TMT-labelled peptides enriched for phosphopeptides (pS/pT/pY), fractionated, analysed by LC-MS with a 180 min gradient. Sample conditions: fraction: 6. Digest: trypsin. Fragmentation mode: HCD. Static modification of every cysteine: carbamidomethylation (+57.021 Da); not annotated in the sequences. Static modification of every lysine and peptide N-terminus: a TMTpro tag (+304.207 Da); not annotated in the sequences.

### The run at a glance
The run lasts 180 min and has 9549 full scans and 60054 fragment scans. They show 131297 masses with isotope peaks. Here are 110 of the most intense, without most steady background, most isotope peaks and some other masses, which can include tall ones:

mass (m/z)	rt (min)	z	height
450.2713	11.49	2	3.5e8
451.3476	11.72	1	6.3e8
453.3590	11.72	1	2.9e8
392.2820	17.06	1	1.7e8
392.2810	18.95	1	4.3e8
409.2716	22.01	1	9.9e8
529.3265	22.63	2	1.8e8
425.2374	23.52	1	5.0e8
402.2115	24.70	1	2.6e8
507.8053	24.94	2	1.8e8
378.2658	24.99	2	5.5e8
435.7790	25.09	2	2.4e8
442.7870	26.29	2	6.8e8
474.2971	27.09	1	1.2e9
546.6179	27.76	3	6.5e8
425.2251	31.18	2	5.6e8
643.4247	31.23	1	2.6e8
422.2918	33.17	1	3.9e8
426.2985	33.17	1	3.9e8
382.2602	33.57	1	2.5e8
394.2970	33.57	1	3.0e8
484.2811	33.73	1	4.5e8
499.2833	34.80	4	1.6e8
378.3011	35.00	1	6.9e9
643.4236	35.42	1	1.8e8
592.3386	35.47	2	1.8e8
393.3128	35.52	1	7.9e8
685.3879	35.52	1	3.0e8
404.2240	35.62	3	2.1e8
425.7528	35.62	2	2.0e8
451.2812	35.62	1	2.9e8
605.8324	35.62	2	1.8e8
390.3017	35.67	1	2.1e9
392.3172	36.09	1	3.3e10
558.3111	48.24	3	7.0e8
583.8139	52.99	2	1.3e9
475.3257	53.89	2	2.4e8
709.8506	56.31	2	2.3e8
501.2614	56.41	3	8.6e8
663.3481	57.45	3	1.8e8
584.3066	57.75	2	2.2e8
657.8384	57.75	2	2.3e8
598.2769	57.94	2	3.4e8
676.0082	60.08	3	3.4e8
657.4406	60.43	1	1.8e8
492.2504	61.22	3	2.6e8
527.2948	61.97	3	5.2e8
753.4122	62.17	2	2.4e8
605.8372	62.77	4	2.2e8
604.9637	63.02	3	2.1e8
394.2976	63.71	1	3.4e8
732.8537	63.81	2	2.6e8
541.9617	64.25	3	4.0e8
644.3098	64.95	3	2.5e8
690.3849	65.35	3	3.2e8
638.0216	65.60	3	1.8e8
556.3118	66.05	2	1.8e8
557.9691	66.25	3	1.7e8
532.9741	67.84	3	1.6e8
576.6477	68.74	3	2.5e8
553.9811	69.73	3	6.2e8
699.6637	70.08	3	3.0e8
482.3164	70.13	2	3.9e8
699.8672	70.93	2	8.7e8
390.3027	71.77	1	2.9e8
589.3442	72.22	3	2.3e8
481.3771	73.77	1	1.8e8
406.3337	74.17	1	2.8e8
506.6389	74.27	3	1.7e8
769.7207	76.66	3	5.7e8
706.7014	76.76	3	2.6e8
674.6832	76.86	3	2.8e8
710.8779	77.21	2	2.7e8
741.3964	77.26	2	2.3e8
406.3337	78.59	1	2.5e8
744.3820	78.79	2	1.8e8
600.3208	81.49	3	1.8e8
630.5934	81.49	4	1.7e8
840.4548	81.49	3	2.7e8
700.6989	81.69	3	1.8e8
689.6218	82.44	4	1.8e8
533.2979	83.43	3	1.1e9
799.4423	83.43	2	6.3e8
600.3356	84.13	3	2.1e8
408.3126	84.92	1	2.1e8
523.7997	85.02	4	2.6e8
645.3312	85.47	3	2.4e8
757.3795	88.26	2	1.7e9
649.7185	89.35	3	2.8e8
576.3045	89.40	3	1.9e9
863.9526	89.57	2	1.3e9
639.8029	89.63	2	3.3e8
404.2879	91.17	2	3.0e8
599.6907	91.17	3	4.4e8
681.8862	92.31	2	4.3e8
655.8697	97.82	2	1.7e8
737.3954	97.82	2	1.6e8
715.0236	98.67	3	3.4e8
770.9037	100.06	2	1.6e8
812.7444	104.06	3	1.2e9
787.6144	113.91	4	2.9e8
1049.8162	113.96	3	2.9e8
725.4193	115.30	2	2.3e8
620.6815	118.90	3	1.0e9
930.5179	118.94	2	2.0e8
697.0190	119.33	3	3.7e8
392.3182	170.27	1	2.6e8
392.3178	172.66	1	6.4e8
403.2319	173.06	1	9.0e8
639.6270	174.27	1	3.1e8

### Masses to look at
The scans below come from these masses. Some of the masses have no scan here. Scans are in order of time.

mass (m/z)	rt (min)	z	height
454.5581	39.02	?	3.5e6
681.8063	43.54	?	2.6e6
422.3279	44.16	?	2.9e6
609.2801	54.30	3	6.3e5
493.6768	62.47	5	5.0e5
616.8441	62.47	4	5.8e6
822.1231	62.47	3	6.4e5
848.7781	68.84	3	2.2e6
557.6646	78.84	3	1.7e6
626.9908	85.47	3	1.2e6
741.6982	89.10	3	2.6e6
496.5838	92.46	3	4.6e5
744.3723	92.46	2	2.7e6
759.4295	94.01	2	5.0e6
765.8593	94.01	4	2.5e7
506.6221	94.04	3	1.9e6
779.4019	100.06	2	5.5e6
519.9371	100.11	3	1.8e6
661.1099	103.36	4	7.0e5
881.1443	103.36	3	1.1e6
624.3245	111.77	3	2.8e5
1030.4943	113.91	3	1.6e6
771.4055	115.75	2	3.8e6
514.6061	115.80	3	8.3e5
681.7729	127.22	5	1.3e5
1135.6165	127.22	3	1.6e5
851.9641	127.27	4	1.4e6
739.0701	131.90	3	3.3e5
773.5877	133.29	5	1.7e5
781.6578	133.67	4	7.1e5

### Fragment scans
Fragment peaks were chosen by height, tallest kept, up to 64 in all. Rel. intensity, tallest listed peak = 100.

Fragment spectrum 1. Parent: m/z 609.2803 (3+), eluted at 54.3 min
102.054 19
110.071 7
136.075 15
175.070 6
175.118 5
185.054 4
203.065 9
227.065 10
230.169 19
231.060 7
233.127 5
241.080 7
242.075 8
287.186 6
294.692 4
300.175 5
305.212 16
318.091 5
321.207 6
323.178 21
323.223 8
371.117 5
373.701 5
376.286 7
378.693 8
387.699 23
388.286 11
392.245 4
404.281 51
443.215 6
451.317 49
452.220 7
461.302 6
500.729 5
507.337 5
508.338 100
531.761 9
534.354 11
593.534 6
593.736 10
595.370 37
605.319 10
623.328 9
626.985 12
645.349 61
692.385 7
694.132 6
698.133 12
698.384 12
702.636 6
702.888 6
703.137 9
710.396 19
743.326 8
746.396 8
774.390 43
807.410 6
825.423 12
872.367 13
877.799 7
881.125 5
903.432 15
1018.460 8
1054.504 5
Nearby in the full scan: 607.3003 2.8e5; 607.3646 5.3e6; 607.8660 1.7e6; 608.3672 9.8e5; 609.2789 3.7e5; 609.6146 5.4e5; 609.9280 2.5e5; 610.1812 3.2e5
Possible sequences:
1. VGS(ph)DEEDDSGK - 0.99
Fragment annotation: 102.054 immonium E, 175.070 DS-CO internal, 185.054 DS-H2O internal, 203.065 DS internal, 231.060 DD internal, 305.212 tag ion, 318.091 DDS internal, 376.286 a1, 404.281 b1, 451.317 y1, 461.302 b2, 508.338 y2, 595.370 y3, 645.349 b4-H3PO4, 692.385 y4-H2O, 710.396 y4, 743.326 b4, 774.390 b5-H3PO4, 807.410 y5-H2O, 825.423 y5, 872.367 b5, 903.432 b6-H3PO4, 1018.460 b7-H3PO4

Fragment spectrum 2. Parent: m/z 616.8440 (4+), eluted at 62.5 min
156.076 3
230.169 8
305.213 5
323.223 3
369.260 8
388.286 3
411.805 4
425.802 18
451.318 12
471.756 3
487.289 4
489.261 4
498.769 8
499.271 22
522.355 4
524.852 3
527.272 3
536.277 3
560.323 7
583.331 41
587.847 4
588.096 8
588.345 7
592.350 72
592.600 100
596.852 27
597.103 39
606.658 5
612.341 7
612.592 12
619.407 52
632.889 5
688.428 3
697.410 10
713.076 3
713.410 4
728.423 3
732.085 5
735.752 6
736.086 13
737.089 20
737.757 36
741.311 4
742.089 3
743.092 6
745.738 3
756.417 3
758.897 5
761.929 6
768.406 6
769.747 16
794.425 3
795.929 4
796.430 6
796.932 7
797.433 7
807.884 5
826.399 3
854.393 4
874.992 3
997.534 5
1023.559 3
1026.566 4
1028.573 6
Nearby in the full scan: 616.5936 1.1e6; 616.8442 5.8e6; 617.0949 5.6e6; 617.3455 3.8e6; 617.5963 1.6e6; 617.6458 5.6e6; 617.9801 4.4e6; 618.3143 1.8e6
Possible sequences:
1. KLPTSEEERS(ph)PAK - 0.99
Fragment annotation: 305.213 tag ion, 369.260 b1++, 425.802 b2++, 451.318 y1, 471.756 y5++, 487.289 y6-H3PO4++, 522.355 y2, 524.852 b4++, 527.272 y6-H2O++, 536.277 y6++, 560.323 b9+++, 592.350 precursor-H3PO4++++, 592.600 precursor-H3PO4++++ isotope, 612.341 precursor-H2O++++, 612.592 precursor-NH3++++, 619.407 y3, 632.889 b6++, 688.428 y4-H3PO4, 697.410 b7++, 758.897 y11-H3PO4++, 761.929 b8++, 807.884 y11++

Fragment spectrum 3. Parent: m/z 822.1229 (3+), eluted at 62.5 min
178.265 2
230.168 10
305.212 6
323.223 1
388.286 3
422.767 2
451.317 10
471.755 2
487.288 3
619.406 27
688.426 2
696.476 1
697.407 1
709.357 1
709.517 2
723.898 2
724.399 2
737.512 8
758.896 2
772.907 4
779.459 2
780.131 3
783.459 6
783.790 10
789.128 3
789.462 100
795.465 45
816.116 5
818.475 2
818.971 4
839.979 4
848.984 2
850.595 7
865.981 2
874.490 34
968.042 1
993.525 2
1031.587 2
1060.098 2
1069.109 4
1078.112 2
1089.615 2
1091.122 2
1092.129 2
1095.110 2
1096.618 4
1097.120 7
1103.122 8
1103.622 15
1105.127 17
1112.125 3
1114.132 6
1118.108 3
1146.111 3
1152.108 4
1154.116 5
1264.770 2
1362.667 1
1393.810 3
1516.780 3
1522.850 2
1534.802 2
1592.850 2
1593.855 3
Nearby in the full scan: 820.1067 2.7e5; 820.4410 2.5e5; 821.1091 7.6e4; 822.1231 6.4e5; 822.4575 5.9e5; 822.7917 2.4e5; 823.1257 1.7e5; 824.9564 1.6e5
Same neutral mass as scan 2, in a different charge state and at about the same time. The peaks in common include scan 2's b7++, y1, y3 and y5++.
Possible sequences:
1. KLPTSEEERS(ph)PAK - 0.99
Fragment annotation: 305.212 tag ion, 422.767 y5-H3PO4++, 451.317 y1, 471.755 y5++, 487.288 y6-H3PO4++, 619.406 y3, 688.426 y4-H3PO4, 697.407 b7++, 709.517 a1, 737.512 b1, 758.896 y11-H3PO4++, 789.462 precursor-H3PO4+++, 816.116 precursor-H2O+++, 839.979 b9++, 850.595 b2, 874.490 b10-H3PO4++, 1264.770 b6, 1393.810 b7, 1516.780 y11-H3PO4, 1522.850 b8

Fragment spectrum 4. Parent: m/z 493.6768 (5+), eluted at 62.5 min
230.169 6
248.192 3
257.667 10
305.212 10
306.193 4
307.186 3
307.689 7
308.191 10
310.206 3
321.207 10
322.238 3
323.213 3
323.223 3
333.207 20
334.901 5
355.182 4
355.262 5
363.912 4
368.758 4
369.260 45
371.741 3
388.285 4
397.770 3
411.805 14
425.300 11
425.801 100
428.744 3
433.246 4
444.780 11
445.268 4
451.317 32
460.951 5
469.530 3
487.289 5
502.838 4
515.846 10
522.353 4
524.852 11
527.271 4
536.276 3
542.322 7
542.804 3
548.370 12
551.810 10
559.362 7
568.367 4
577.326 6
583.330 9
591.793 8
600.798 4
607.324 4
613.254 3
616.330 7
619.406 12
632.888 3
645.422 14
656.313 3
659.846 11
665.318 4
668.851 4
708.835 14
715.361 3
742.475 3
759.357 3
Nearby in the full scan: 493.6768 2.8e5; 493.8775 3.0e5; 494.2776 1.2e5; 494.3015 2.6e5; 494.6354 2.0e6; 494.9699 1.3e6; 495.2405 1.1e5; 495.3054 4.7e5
Same neutral mass as scan 2, at another charge and at about the same time. Recurring here: that scan's b1++, b2++, b4++, b6++, y1, y2, y3 and y6++.
Possible sequences:
1. KLPTSEEERS(ph)PAK - 0.95
Fragment annotation: 305.212 tag ion, 310.206 y3++, 369.260 b1++, 425.801 b2++, 451.317 y1, 487.289 y6-H3PO4++, 515.846 b4-H2O++, 522.353 y2, 524.852 b4++, 527.271 y6-H2O++, 536.276 y6++, 551.810 y7-H3PO4++, 559.362 b5-H2O++, 568.367 b5++, 591.793 y7-H2O++, 600.798 y7++, 616.330 y8-H3PO4++, 619.406 y3, 632.888 b6++, 656.313 y8-H2O++, 659.846 y9-H3PO4++, 665.318 y8++, 708.835 y9++, 759.357 y10++

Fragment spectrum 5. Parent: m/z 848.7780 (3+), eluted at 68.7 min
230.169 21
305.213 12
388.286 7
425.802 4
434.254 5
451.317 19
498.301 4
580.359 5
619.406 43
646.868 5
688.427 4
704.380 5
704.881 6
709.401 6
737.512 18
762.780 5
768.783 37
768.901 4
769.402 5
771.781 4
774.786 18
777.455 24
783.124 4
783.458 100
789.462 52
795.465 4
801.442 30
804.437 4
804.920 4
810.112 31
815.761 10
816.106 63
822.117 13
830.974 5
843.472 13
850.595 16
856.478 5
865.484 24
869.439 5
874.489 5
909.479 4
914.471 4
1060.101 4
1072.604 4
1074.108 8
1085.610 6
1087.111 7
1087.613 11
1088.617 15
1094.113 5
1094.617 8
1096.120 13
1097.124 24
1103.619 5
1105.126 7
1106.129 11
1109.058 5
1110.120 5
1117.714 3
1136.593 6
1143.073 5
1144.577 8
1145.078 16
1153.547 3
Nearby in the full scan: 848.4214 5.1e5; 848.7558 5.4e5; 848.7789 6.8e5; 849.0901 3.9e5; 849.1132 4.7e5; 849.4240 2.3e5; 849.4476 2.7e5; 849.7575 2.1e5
Against scan 4, the neutral mass is about 79.96 Da heavier. Recurring here: that scan's b2++, y1 and y3.
Possible sequences:
1. KLPTS(ph)EEERS(ph)PAK - 0.60
2. KLPT(ph)SEEERS(ph)PAK - 0.35
Same sequence; the site is what is uncertain.
Fragment annotation (top candidate): 305.213 tag ion, 425.802 b2++, 451.317 y1, 619.406 y3, 688.427 y4-H3PO4, 737.512 b1, 830.974 b9-H3PO4++, 850.595 b2, 914.471 b10-H3PO4++, 1117.714 b5-H3PO4

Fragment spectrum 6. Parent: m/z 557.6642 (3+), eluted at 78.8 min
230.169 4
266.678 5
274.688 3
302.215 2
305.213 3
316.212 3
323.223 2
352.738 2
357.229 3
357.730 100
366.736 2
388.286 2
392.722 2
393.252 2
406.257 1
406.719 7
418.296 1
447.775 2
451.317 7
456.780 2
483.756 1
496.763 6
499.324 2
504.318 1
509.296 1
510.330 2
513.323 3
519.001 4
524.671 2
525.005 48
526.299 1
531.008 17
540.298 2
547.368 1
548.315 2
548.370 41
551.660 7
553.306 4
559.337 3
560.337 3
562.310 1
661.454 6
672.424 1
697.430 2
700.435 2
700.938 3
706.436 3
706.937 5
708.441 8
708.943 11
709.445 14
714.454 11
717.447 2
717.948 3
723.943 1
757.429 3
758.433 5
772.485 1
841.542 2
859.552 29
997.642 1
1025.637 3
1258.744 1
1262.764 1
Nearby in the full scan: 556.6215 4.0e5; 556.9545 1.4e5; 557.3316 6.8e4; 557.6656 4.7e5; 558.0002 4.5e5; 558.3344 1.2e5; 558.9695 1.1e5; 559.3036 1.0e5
Possible sequences:
1. ARVT(ph)PTLPK - 0.99
Fragment annotation: 266.678 b2++, 274.688 y2++, 305.213 tag ion, 316.212 b3++, 357.730 b4-H3PO4++, 406.257 b5-H3PO4++, 406.719 b4++, 451.317 y1, 456.780 b6-H3PO4++, 496.763 b6-H2O++, 513.323 b7-H3PO4++, 525.005 precursor-H3PO4+++, 548.370 y2, 551.660 precursor-H2O+++, 553.306 b7-H2O++, 562.310 b7++, 661.454 y3, 714.454 b4-H3PO4, 841.542 y5-H2O, 859.552 y5, 1025.637 b7-H3PO4

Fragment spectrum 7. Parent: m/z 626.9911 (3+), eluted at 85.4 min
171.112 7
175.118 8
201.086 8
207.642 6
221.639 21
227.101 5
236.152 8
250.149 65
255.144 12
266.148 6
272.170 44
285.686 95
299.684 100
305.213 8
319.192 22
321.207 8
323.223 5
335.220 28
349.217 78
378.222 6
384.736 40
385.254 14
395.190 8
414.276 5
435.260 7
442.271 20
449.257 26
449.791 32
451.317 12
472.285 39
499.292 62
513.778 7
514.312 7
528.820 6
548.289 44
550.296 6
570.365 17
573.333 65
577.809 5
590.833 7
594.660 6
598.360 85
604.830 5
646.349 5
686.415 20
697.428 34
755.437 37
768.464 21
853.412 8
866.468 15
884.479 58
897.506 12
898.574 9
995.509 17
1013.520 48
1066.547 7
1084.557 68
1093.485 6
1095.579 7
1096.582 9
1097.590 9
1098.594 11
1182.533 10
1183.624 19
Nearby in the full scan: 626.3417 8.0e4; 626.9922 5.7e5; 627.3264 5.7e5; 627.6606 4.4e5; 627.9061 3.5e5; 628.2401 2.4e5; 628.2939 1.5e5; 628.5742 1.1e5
Possible sequences:
1. HGVVAEES(ph)LTSLPR - 0.99
Fragment annotation: 171.112 VA internal, 175.118 y1, 201.086 AE internal, 221.639 b1++, 250.149 b2++, 255.144 y2-NH3, 272.170 y2, 299.684 b3++, 305.213 tag ion, 349.217 b4++, 378.222 y7-H3PO4++, 384.736 b5++, 385.254 y3, 414.276 a1, 442.271 b1, 449.257 b6++, 472.285 y4, 499.292 b2, 513.778 b7++, 548.289 b8-H3PO4++, 570.365 a3, 573.333 y5, 598.360 b3, 604.830 b9-H3PO4++, 686.415 y6, 697.428 b4, 755.437 y7-H3PO4, 768.464 b5, 853.412 y7, 884.479 y8-H3PO4, 897.506 b6, 1013.520 y9-H3PO4, 1084.557 y10-H3PO4, 1093.485 y9-H2O, 1095.579 b8-H3PO4, 1096.582 b8-H3PO4 isotope, 1097.590 b8-H3PO4 2nd isotope, 1098.594 b8-H3PO4 3rd isotope, 1182.533 y10, 1183.624 y11-H3PO4

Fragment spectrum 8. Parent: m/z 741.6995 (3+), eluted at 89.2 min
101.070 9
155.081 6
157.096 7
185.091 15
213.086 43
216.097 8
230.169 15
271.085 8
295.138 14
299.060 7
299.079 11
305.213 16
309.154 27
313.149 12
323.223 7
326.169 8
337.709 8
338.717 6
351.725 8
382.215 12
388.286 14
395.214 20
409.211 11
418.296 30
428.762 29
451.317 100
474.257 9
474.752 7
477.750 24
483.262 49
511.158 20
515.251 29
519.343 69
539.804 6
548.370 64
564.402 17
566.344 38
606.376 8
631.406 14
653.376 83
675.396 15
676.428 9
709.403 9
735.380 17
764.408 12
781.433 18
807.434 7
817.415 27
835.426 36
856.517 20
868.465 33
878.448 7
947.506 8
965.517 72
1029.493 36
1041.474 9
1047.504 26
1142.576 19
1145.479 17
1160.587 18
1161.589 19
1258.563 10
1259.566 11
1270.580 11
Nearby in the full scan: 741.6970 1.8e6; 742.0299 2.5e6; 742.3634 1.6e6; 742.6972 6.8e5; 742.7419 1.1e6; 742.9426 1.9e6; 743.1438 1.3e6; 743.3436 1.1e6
Possible sequences:
1. LTSS(ph)CPDLPSQSDK - 0.95
Fragment annotation: 101.070 immonium Q, 157.096 PS-CO internal, 185.091 PS internal, 213.086 PD internal, 216.097 SQ internal, 295.138 PSQ-H2O internal, 305.213 tag ion, 313.149 PSQ internal, 326.169 PDL internal, 382.215 y4-H2O++, 418.296 b1, 451.317 y1, 474.257 y6-H2O++, 474.752 y6-NH3++, 483.262 y6++, 519.343 b2, 539.804 y7++, 566.344 y2, 606.376 b3, 653.376 y3, 675.396 b4-H3PO4, 764.408 y4-NH3, 781.433 y4, 835.426 b5-H3PO4, 868.465 y5, 947.506 y6-H2O, 965.517 y6, 1047.504 b7-H3PO4, 1145.479 b7, 1160.587 b8-H3PO4, 1161.589 b8-H3PO4 isotope, 1258.563 b8, 1259.566 b8 isotope

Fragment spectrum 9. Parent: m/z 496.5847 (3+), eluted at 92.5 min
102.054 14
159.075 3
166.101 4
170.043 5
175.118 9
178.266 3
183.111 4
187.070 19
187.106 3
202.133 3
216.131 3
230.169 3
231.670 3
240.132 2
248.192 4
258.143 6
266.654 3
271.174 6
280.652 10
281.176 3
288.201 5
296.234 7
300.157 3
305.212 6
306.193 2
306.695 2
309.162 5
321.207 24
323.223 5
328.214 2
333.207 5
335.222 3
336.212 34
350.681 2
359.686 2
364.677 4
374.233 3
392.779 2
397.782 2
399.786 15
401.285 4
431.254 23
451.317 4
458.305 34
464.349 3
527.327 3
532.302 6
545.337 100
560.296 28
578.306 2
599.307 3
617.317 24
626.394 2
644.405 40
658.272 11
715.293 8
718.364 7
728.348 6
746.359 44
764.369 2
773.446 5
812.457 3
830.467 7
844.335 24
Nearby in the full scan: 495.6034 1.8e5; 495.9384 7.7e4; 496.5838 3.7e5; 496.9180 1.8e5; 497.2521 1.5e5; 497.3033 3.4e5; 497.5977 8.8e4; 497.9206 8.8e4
Possible sequences:
1. S(ph)GEGEVSGLLR - 0.99
Fragment annotation: 102.054 immonium E, 159.075 GE-CO internal, 175.118 y1, 187.070 GE internal, 187.106 VS internal, 240.132 SGL-H2O internal, 258.143 SGL internal, 271.174 y2-NH3, 288.201 y2, 305.212 tag ion, 401.285 y3, 431.254 b2-H3PO4, 458.305 y4, 527.327 y5-H2O, 545.337 y5, 560.296 b3-H3PO4, 617.317 b4-H3PO4, 626.394 y6-H2O, 644.405 y6, 658.272 b3, 715.293 b4, 746.359 b5-H3PO4, 773.446 y7, 812.457 y8-H2O, 830.467 y8, 844.335 b5

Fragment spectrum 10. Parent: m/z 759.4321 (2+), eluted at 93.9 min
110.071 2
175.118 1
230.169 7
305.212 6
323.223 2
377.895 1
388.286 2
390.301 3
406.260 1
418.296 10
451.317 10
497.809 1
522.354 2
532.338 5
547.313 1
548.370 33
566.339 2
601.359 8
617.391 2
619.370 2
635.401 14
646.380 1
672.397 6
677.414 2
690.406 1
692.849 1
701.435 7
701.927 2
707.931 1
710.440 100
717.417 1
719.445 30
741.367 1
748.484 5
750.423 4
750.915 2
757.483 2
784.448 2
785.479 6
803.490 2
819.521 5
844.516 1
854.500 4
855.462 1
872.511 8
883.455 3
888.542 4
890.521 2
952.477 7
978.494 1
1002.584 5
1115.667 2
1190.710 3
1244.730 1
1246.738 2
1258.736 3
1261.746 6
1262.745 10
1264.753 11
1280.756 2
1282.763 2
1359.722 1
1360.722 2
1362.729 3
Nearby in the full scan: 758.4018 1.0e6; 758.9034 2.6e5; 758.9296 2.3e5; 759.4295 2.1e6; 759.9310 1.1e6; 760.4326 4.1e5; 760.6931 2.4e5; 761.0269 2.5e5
Possible sequences:
1. LNS(ph)ALSPK - 0.99
Fragment annotation: 305.212 tag ion, 390.301 a1, 418.296 b1, 451.317 y1, 532.338 b2, 548.370 y2, 601.359 b3-H3PO4, 617.391 y3-H2O, 635.401 y3, 672.397 b4-H3PO4, 710.440 precursor-H3PO4++, 748.484 y4, 750.423 precursor-H2O++, 750.915 precursor-NH3++, 785.479 b5-H3PO4, 819.521 y5, 855.462 a5, 872.511 b6-H3PO4, 883.455 b5, 888.542 y6-H3PO4, 952.477 b6-H2O, 1002.584 y7-H3PO4

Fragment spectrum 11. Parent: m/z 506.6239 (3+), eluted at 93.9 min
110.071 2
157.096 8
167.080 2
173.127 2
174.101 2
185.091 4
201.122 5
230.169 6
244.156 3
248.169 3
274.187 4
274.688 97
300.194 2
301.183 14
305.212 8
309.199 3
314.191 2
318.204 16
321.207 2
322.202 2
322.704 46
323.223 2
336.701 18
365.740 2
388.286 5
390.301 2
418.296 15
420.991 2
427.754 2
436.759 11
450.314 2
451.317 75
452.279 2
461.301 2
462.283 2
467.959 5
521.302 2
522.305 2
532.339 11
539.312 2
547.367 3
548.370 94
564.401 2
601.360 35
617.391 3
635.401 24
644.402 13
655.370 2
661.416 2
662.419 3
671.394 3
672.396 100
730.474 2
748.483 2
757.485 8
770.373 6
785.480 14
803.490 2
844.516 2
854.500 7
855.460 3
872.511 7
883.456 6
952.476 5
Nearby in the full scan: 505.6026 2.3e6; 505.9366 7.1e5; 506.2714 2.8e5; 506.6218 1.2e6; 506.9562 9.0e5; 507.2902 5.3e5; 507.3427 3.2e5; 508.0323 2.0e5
Same neutral mass as scan 10, in a different charge state and at about the same time. Shared peaks include that scan's b1, b2, b5, y1, y2, y3 and y4.
Possible sequences:
1. LNS(ph)ALSPK - 0.99
Fragment annotation: 157.096 SP-CO internal, 167.080 SP-H2O internal, 173.127 LS-CO internal, 185.091 SP internal, 201.122 LS internal, 274.688 y2++, 305.212 tag ion, 309.199 y3-H2O++, 318.204 y3++, 365.740 y4-H2O++, 390.301 a1, 418.296 b1, 451.317 y1, 532.339 b2, 548.370 y2, 601.360 b3-H3PO4, 617.391 y3-H2O, 635.401 y3, 672.396 b4-H3PO4, 730.474 y4-H2O, 748.483 y4, 770.373 b4, 785.480 b5-H3PO4, 855.460 a5, 872.511 b6-H3PO4, 883.456 b5, 952.476 b6-H2O

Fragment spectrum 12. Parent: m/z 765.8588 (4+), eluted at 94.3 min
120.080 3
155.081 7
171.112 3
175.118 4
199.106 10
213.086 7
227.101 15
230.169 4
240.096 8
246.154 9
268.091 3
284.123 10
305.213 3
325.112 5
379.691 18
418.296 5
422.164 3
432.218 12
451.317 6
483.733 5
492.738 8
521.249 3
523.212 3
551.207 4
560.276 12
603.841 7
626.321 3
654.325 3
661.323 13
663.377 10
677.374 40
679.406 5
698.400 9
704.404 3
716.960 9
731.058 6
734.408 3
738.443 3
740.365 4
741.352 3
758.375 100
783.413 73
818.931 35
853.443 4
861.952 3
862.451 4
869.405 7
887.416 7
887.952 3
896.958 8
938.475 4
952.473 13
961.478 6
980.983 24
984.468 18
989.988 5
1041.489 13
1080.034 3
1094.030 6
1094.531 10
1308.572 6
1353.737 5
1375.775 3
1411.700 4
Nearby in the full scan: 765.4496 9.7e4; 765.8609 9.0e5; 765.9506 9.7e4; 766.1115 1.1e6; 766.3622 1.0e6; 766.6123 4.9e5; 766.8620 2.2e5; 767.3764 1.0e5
Possible sequences:
1. IVERPYSGFPDAS(ph)SEGPEPTQGEAR - 0.55
2. IVERPYSGFPDASS(ph)EGPEPTQGEAR - 0.45
Same sequence; the site is what is uncertain.
Fragment annotation (top candidate): 120.080 immonium F, 155.081 GP internal, 171.112 PT-CO internal, 175.118 y1, 199.106 PT internal, 213.086 PD internal, 227.101 PE internal, 246.154 y2, 284.123 PDA internal, 305.213 tag ion, 379.691 y7++, 418.296 b1, 432.218 y4, 483.733 y9-H2O++, 492.738 y9++, 521.249 y10++, 560.276 y5, 603.841 b8++, 661.323 y6, 677.374 b9++, 740.365 y7-H2O, 741.352 y7-NH3, 758.375 y7, 783.413 b11++, 818.931 b12++, 853.443 b13-H3PO4++, 869.405 y8-H2O, 887.416 y8, 896.958 b14-H3PO4++, 961.478 b15-H3PO4++, 984.468 y9, 989.988 b16-H3PO4++, 1041.489 y10, 1353.737 b9

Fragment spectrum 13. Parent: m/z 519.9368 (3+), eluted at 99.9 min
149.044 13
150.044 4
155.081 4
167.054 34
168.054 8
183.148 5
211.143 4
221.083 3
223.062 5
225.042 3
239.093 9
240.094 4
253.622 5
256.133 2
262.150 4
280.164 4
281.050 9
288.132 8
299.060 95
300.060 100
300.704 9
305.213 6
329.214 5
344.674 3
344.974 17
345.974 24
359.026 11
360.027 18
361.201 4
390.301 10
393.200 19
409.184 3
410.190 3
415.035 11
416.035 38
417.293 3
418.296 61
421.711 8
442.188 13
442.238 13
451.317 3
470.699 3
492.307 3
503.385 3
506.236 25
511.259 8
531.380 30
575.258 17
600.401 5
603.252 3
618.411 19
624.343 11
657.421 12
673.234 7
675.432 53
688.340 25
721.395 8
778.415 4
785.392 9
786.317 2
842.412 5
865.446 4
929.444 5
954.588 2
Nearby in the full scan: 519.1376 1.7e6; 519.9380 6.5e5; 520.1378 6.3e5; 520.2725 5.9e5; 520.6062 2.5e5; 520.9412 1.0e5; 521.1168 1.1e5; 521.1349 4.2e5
Possible sequences:
1. LISGPLS(ph)PM(ox)SR - 0.99
Fragment annotation: 155.081 GP internal, 183.148 PL-CO internal, 211.143 PL internal, 253.622 y4++, 262.150 y2, 288.132 y5-H3PO4++, 305.213 tag ion, 344.674 y6-H3PO4++, 390.301 a1, 393.200 y7-H3PO4++, 409.184 y3, 410.190 y7-CH4SO++, 418.296 b1, 421.711 y8-H3PO4++, 442.188 y7++, 442.238 y4-CH4SO, 470.699 y8++, 503.385 a2, 506.236 y4, 531.380 b2, 575.258 y5-H3PO4, 600.401 b3-H2O, 618.411 b3, 657.421 b4-H2O, 673.234 y5, 675.432 b4, 688.340 y6-H3PO4, 785.392 y7-H3PO4, 786.317 y6, 842.412 y8-H3PO4, 929.444 y9-H3PO4, 954.588 b7-H3PO4

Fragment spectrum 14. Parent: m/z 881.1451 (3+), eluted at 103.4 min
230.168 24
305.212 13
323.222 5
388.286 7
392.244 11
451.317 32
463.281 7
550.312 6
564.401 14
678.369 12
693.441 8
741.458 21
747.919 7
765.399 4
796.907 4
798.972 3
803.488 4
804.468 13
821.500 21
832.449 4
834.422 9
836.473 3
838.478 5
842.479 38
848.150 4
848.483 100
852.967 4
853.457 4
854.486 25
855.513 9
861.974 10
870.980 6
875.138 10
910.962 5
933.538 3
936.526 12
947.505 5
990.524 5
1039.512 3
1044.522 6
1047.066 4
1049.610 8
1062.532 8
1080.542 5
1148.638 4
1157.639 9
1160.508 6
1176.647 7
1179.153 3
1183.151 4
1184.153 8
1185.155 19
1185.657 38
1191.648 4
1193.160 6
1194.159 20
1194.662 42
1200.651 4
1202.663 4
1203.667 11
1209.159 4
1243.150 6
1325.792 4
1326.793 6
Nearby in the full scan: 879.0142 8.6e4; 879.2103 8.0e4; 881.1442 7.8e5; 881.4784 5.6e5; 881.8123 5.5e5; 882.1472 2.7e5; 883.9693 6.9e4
Possible sequences:
1. SASQSS(ph)LDKLDQELK - 0.95
Fragment annotation: 305.212 tag ion, 392.244 b1, 451.317 y1, 463.281 b2, 550.312 b3, 564.401 y2, 678.369 b4, 693.441 y3, 741.458 y7++, 747.919 b9-H3PO4++, 765.399 b5, 796.907 b9++, 798.972 y8++, 803.488 y4-H2O, 804.468 y4-NH3, 821.500 y4, 834.422 b6-H3PO4, 848.483 precursor-H3PO4+++, 853.457 b10++, 855.513 y9++, 861.974 b11-H3PO4++, 875.138 precursor-H2O+++, 910.962 b11++, 933.538 y11-H3PO4++, 936.526 y5, 947.505 b7-H3PO4, 990.524 b13-H3PO4++, 1039.512 b13++, 1047.066 b14-H3PO4++, 1049.610 y6, 1062.532 b8-H3PO4, 1160.508 b8

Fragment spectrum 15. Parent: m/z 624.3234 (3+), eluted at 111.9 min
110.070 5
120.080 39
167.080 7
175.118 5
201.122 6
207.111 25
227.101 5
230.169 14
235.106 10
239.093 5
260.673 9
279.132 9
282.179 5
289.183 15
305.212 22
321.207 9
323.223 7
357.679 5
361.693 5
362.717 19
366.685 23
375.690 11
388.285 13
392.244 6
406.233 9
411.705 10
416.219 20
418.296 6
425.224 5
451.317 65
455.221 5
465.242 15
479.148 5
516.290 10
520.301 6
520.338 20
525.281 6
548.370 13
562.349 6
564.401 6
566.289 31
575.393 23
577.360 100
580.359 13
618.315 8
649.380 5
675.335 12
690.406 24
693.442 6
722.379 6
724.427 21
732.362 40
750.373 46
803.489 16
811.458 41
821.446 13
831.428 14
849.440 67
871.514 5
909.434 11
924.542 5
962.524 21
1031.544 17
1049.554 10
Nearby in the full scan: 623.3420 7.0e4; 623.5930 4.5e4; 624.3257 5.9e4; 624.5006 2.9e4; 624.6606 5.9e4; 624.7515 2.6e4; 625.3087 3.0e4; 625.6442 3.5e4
Possible sequences:
1. CTPSVISFGS(ph)K - 0.99
Fragment annotation: 120.080 immonium F, 201.122 IS internal, 207.111 SF-CO internal, 235.106 SF internal, 260.673 y2-H3PO4++, 289.183 y3-H3PO4++, 305.212 tag ion, 362.717 y4-H3PO4++, 406.233 y5-H3PO4++, 411.705 y4++, 451.317 y1, 455.221 y5++, 465.242 b1, 520.338 y2-H3PO4, 566.289 b2, 577.360 y3-H3PO4, 618.315 y2, 675.335 y3, 722.379 a4, 724.427 y4-H3PO4, 732.362 b4-H2O, 750.373 b4, 811.458 y5-H3PO4, 821.446 a5, 831.428 b5-H2O, 849.440 b5, 909.434 y5, 924.542 y6-H3PO4, 962.524 b6, 1031.544 b7-H2O, 1049.554 b7

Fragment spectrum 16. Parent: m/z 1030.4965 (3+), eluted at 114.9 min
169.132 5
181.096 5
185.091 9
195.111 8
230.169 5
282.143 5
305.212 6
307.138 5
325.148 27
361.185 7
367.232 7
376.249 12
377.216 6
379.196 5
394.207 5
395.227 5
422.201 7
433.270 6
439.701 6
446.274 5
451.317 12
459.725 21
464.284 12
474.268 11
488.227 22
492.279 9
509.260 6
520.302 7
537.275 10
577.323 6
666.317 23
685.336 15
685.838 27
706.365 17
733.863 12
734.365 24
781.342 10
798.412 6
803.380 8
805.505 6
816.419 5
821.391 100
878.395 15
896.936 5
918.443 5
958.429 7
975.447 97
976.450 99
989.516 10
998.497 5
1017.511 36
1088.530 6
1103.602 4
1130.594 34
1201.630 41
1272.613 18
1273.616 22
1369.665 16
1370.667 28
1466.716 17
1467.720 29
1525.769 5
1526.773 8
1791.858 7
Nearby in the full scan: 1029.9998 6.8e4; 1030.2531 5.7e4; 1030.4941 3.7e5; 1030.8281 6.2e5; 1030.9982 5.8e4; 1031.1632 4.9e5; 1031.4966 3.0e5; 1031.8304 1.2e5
Possible sequences:
1. AGSGEDPVLAPSGT(ph)PPPSIPPDETFGGR - 0.70
2. AGSGEDPVLAPS(ph)GTPPPSIPPDETFGGR - 0.30
Same sequence; the site is what is uncertain.
Fragment annotation (top candidate): 185.091 PS internal, 195.111 PP internal, 282.143 PPS internal, 305.212 tag ion, 325.148 y6-NH3++, 376.249 b1, 379.196 PPPS internal, 395.227 PPSI internal, 433.270 b2, 439.701 y8++, 488.227 y9++, 492.279 PPPSI internal, 520.302 b3, 537.275 y5, 577.323 b4, 666.317 y6, 685.336 y13++, 706.365 b5, 733.863 y14++, 781.342 y7, 803.380 b6-H2O, 821.391 b6, 878.395 y8, 918.443 b7, 958.429 y9-NH3, 975.447 y9, 976.450 y9 isotope, 989.516 a8, 1017.511 b8, 1088.530 y10, 1130.594 b9, 1201.630 b10, 1272.613 y12, 1273.616 y12 isotope, 1369.665 y13, 1466.716 y14, 1467.720 y14 isotope, 1525.769 b14-H3PO4, 1526.773 b14-H3PO4 isotope

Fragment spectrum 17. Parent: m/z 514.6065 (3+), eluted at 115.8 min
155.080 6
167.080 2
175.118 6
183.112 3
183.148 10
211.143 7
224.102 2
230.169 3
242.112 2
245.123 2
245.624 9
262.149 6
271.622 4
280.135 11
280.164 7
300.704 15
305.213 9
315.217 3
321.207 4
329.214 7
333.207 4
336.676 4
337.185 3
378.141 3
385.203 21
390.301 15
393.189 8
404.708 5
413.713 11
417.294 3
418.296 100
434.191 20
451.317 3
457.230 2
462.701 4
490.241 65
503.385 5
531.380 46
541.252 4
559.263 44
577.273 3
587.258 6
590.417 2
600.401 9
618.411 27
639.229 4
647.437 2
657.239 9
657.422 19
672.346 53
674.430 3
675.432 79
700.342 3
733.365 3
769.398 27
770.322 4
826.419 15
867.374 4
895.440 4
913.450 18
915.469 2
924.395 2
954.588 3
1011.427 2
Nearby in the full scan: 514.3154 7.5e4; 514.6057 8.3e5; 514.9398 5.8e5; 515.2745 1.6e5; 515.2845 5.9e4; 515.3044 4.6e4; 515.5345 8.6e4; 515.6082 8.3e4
Relative to scan 13, the neutral mass is about 15.99 Da lighter. The peaks in common include that scan's b1, b2, b3, b4 and y2. Shifted by that mass, divided by the ion's charge: scan 13's y3 to 393.189, y4 to 490.241, y4++ to 245.624, y5 to 657.239, y6 to 770.322.
Possible sequences:
1. LISGPLS(ph)PMSR - 0.99
Fragment annotation: 155.080 GP internal, 175.118 y1, 183.148 PL-CO internal, 211.143 PL internal, 224.102 SGP-H2O internal, 242.112 SGP internal, 245.123 y2-NH3, 245.624 y4++, 262.149 y2, 280.135 y5-H3PO4++, 305.213 tag ion, 336.676 y6-H3PO4++, 378.141 PLS(ph) internal, 385.203 y7-H3PO4++, 390.301 a1, 393.189 y3, 413.713 y8-H3PO4++, 418.296 b1, 434.191 y7++, 457.230 y9-H3PO4++, 462.701 y8++, 490.241 y4, 503.385 a2, 531.380 b2, 559.263 y5-H3PO4, 590.417 a3, 600.401 b3-H2O, 618.411 b3, 639.229 y5-H2O, 647.437 a4, 657.239 y5, 657.422 b4-H2O, 672.346 y6-H3PO4, 675.432 b4, 769.398 y7-H3PO4, 770.322 y6, 826.419 y8-H3PO4, 867.374 y7, 913.450 y9-H3PO4, 924.395 y8, 954.588 b7-H3PO4, 1011.427 y9

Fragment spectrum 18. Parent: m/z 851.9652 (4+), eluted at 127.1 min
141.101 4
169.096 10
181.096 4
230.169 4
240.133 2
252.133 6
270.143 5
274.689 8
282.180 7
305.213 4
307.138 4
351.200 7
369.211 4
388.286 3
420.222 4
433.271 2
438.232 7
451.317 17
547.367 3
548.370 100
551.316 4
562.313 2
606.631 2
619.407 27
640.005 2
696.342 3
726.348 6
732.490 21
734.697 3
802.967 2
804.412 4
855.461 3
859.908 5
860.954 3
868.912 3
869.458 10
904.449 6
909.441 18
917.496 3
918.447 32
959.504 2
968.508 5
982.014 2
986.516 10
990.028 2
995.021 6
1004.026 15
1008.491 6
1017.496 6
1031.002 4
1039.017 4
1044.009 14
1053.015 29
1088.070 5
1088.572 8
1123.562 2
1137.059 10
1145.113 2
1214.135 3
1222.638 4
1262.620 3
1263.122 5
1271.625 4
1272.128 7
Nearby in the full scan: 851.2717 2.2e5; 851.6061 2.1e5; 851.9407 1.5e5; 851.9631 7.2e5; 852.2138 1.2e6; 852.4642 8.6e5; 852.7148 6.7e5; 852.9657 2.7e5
Possible sequences:
1. QEGGQIS(ph)PNRPTSVPTAPALSSIIAPK - 0.95
Fragment annotation: 141.101 AP-CO internal, 169.096 AP internal, 240.133 APA internal, 252.133 PTA-H2O internal, 270.143 PTA internal, 274.689 y2++, 282.180 PAL internal, 305.213 tag ion, 369.211 VPTA internal, 433.271 b1, 438.232 PTAPA internal, 451.317 y1, 548.370 y2, 551.316 PTAPAL internal, 562.313 b2, 619.407 y3, 726.348 b10++, 732.490 y4, 804.412 b5, 859.908 b13-H2O++, 868.912 b13++, 869.458 b14-H3PO4++, 909.441 b14-H2O++, 917.496 b6, 918.447 b14++, 968.508 b16-H3PO4++, 986.516 b7-H3PO4, 1004.026 b17-H3PO4++, 1008.491 b16-H2O++, 1017.496 b16++, 1044.009 b17-H2O++, 1053.015 b17++, 1088.070 b19-H3PO4++, 1088.572 b19-H3PO4++ isotope, 1137.059 b19++, 1271.625 b22-H2O++, 1272.128 b22-NH3++

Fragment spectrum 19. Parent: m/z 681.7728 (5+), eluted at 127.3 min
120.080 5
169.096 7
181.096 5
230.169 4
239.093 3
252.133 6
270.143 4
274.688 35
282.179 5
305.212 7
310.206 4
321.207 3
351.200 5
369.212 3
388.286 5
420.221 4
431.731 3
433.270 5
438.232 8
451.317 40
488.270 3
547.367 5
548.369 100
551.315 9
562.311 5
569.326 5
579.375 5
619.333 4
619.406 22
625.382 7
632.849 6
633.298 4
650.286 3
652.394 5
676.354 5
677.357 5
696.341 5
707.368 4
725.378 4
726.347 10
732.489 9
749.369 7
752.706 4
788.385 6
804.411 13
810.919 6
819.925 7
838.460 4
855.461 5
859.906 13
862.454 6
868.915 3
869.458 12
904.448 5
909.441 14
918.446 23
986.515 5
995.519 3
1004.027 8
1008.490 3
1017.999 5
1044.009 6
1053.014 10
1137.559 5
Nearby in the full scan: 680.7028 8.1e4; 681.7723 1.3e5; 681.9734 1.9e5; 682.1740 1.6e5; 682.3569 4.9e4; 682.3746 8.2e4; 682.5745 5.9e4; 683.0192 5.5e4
Same neutral mass as scan 18, at another charge and at about the same time. Recurring here: that scan's b13++, b14++, b17++, y1, y2, y2++, y3 and y4.
Possible sequences:
1. QEGGQIS(ph)PNRPTSVPTAPALSSIIAPK - 0.95
Fragment annotation: 169.096 AP internal, 252.133 PTA-H2O internal, 270.143 PTA internal, 274.688 y2++, 282.179 PAL internal, 305.212 tag ion, 310.206 y3++, 369.212 VPTA internal, 433.270 b1, 438.232 PTAPA internal, 451.317 y1, 548.369 y2, 551.315 PTAPAL internal, 562.311 b2, 569.326 PALSSI internal, 619.333 b3, 619.406 y3, 676.354 b4, 677.357 b10-H3PO4++, 726.347 b10++, 732.489 y4, 804.411 b5, 819.925 b13-H3PO4++, 859.906 b13-H2O++, 868.915 b13++, 869.458 b14-H3PO4++, 909.441 b14-H2O++, 918.446 b14++, 986.515 b7-H3PO4, 1004.027 b17-H3PO4++, 1008.490 b16-H2O++, 1044.009 b17-H2O++, 1053.014 b17++

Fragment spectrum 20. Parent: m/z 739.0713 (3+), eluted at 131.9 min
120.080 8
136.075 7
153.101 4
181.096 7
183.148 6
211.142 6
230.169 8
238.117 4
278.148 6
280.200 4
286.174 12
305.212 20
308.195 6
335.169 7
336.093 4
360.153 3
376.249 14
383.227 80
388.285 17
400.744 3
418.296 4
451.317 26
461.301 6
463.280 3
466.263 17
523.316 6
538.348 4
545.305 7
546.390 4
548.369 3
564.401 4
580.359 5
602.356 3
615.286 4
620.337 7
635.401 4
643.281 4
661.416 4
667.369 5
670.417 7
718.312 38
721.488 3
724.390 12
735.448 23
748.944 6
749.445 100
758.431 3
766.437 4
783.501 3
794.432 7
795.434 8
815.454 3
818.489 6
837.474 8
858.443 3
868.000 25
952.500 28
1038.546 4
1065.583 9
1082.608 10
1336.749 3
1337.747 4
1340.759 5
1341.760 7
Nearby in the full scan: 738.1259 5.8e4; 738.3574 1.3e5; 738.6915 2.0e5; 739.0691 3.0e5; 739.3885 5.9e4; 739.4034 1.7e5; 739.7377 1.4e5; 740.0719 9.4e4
Possible sequences:
1. AFGSGIDIKPGT(ph)PPIG - 0.99
Fragment annotation: 120.080 immonium F, 183.148 PI-CO internal, 211.142 PI internal, 286.174 y3, 305.212 tag ion, 308.195 PPI internal, 336.093 PGT(ph) internal, 376.249 b1, 383.227 y4, 466.263 y5-H3PO4, 523.316 b2, 546.390 IK internal, 620.337 y7-H3PO4, 643.281 PGT(ph)PPI internal, 661.416 DIK internal, 667.369 b4, 718.312 y7, 724.390 b5, 749.445 b9++, 837.474 b6, 868.000 b12-H3PO4++, 952.500 b7, 1065.583 b8

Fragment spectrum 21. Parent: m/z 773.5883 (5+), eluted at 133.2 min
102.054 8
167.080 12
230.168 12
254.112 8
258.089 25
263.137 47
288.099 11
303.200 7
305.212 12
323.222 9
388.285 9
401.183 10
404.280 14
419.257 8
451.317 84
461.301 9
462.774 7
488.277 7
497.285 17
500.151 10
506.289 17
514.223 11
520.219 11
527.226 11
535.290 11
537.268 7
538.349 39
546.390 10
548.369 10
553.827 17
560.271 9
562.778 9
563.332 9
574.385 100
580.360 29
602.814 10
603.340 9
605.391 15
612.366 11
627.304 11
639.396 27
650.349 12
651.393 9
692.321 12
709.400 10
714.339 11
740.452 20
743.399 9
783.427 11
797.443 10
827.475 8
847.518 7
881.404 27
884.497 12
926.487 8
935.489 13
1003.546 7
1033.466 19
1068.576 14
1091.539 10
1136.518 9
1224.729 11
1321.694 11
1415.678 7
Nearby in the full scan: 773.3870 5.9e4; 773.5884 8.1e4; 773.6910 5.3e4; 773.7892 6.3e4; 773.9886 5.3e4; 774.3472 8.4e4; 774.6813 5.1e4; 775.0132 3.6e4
Possible sequences:
1. VGLPS(ph)PSSLVPGSSSQLSGNGNSGTSGPSGSTTSK - 0.85
Fragment annotation: 305.212 tag ion, 404.280 b1, 451.317 y1, 461.301 b2, 538.349 y2, 546.390 a3, 574.385 b3, 639.396 y3, 827.475 y5, 884.497 y6, 935.489 b6, 1068.576 y8, 1091.539 b8-H2O, 1321.694 b10

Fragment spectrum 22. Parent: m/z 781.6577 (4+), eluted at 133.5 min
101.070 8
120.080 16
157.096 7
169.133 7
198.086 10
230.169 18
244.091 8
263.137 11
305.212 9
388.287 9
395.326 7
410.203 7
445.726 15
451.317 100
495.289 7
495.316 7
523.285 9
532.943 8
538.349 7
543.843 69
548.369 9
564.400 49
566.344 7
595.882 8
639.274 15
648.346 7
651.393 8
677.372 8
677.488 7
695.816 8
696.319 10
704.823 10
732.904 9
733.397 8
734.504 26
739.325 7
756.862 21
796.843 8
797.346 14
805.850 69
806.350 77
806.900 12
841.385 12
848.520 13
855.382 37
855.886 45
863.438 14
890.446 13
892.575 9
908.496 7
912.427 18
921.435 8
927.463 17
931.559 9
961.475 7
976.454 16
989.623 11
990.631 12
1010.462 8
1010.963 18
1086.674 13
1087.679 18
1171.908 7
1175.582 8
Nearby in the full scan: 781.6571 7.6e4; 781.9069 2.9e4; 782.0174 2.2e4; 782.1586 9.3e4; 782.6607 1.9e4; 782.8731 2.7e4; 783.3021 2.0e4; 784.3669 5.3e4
Possible sequences:
1. RSDSSGGYT(ph)LSDVIQSPPSAGLLK - 0.25
2. RSDSSGGY(ph)TLSDVIQSPPSAGLLK - 0.25
3. RSDSS(ph)GGYTLSDVIQSPPSAGLLK - 0.15
4. RSDSSGGYTLS(ph)DVIQSPPSAGLLK - 0.10
Same sequence; the site is what is uncertain.
Fragment annotation (top candidate): 101.070 immonium Q, 305.212 tag ion, 410.203 QSPP internal, 451.317 y1, 495.316 y7++, 523.285 PPSAGL internal, 543.843 y8++, 564.400 y2, 639.274 b9-H2O++, 651.393 y10++, 677.488 y3, 695.816 b10-H2O++, 696.319 b10-H2O++ isotope, 704.823 b10++, 734.504 y4, 739.325 b11-H2O++, 756.862 b12-H3PO4++, 796.843 b12-H2O++, 797.346 b12-H2O++ isotope, 805.850 b12++, 806.350 b12++ isotope, 855.382 b13++, 855.886 b13++ isotope, 892.575 y6, 989.623 y7, 990.631 y7 isotope, 1010.462 b16-H2O++, 1010.963 b16-NH3++, 1086.674 y8

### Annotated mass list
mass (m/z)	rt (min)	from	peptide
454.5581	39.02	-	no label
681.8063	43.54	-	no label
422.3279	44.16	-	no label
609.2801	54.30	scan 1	VGS(ph)DEEDDSGK
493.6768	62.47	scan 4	KLPTSEEERS(ph)PAK
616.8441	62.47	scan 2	KLPTSEEERS(ph)PAK
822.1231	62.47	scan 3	KLPTSEEERS(ph)PAK
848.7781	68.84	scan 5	KLPTS(ph)EEERS(ph)PAK (site uncertain)
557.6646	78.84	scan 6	ARVT(ph)PTLPK
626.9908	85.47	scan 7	HGVVAEES(ph)LTSLPR
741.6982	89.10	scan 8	LTSS(ph)CPDLPSQSDK
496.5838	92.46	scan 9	S(ph)GEGEVSGLLR
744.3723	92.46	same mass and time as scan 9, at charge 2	S(ph)GEGEVSGLLR
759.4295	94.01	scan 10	LNS(ph)ALSPK
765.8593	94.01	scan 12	IVERPYSGFPDAS(ph)SEGPEPTQGEAR (site uncertain)
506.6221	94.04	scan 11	LNS(ph)ALSPK
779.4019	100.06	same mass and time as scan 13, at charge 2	LISGPLS(ph)PM(ox)SR
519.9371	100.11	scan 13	LISGPLS(ph)PM(ox)SR
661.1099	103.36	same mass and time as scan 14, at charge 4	SASQSS(ph)LDKLDQELK
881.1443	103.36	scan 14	SASQSS(ph)LDKLDQELK
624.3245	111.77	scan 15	CTPSVISFGS(ph)K
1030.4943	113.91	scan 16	AGSGEDPVLAPSGT(ph)PPPSIPPDETFGGR (site uncertain)
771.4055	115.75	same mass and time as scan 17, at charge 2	LISGPLS(ph)PMSR
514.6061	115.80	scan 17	LISGPLS(ph)PMSR
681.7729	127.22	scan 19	QEGGQIS(ph)PNRPTSVPTAPALSSIIAPK
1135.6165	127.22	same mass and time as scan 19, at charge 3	QEGGQIS(ph)PNRPTSVPTAPALSSIIAPK
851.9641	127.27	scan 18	QEGGQIS(ph)PNRPTSVPTAPALSSIIAPK
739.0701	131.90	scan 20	AFGSGIDIKPGT(ph)PPIG
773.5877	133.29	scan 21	VGLPS(ph)PSSLVPGSSSQLSGNGNSGTSGPSGSTTSK
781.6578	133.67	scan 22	RSDSSGGYT(ph)LSDVIQSPPSAGLLK (only a guess)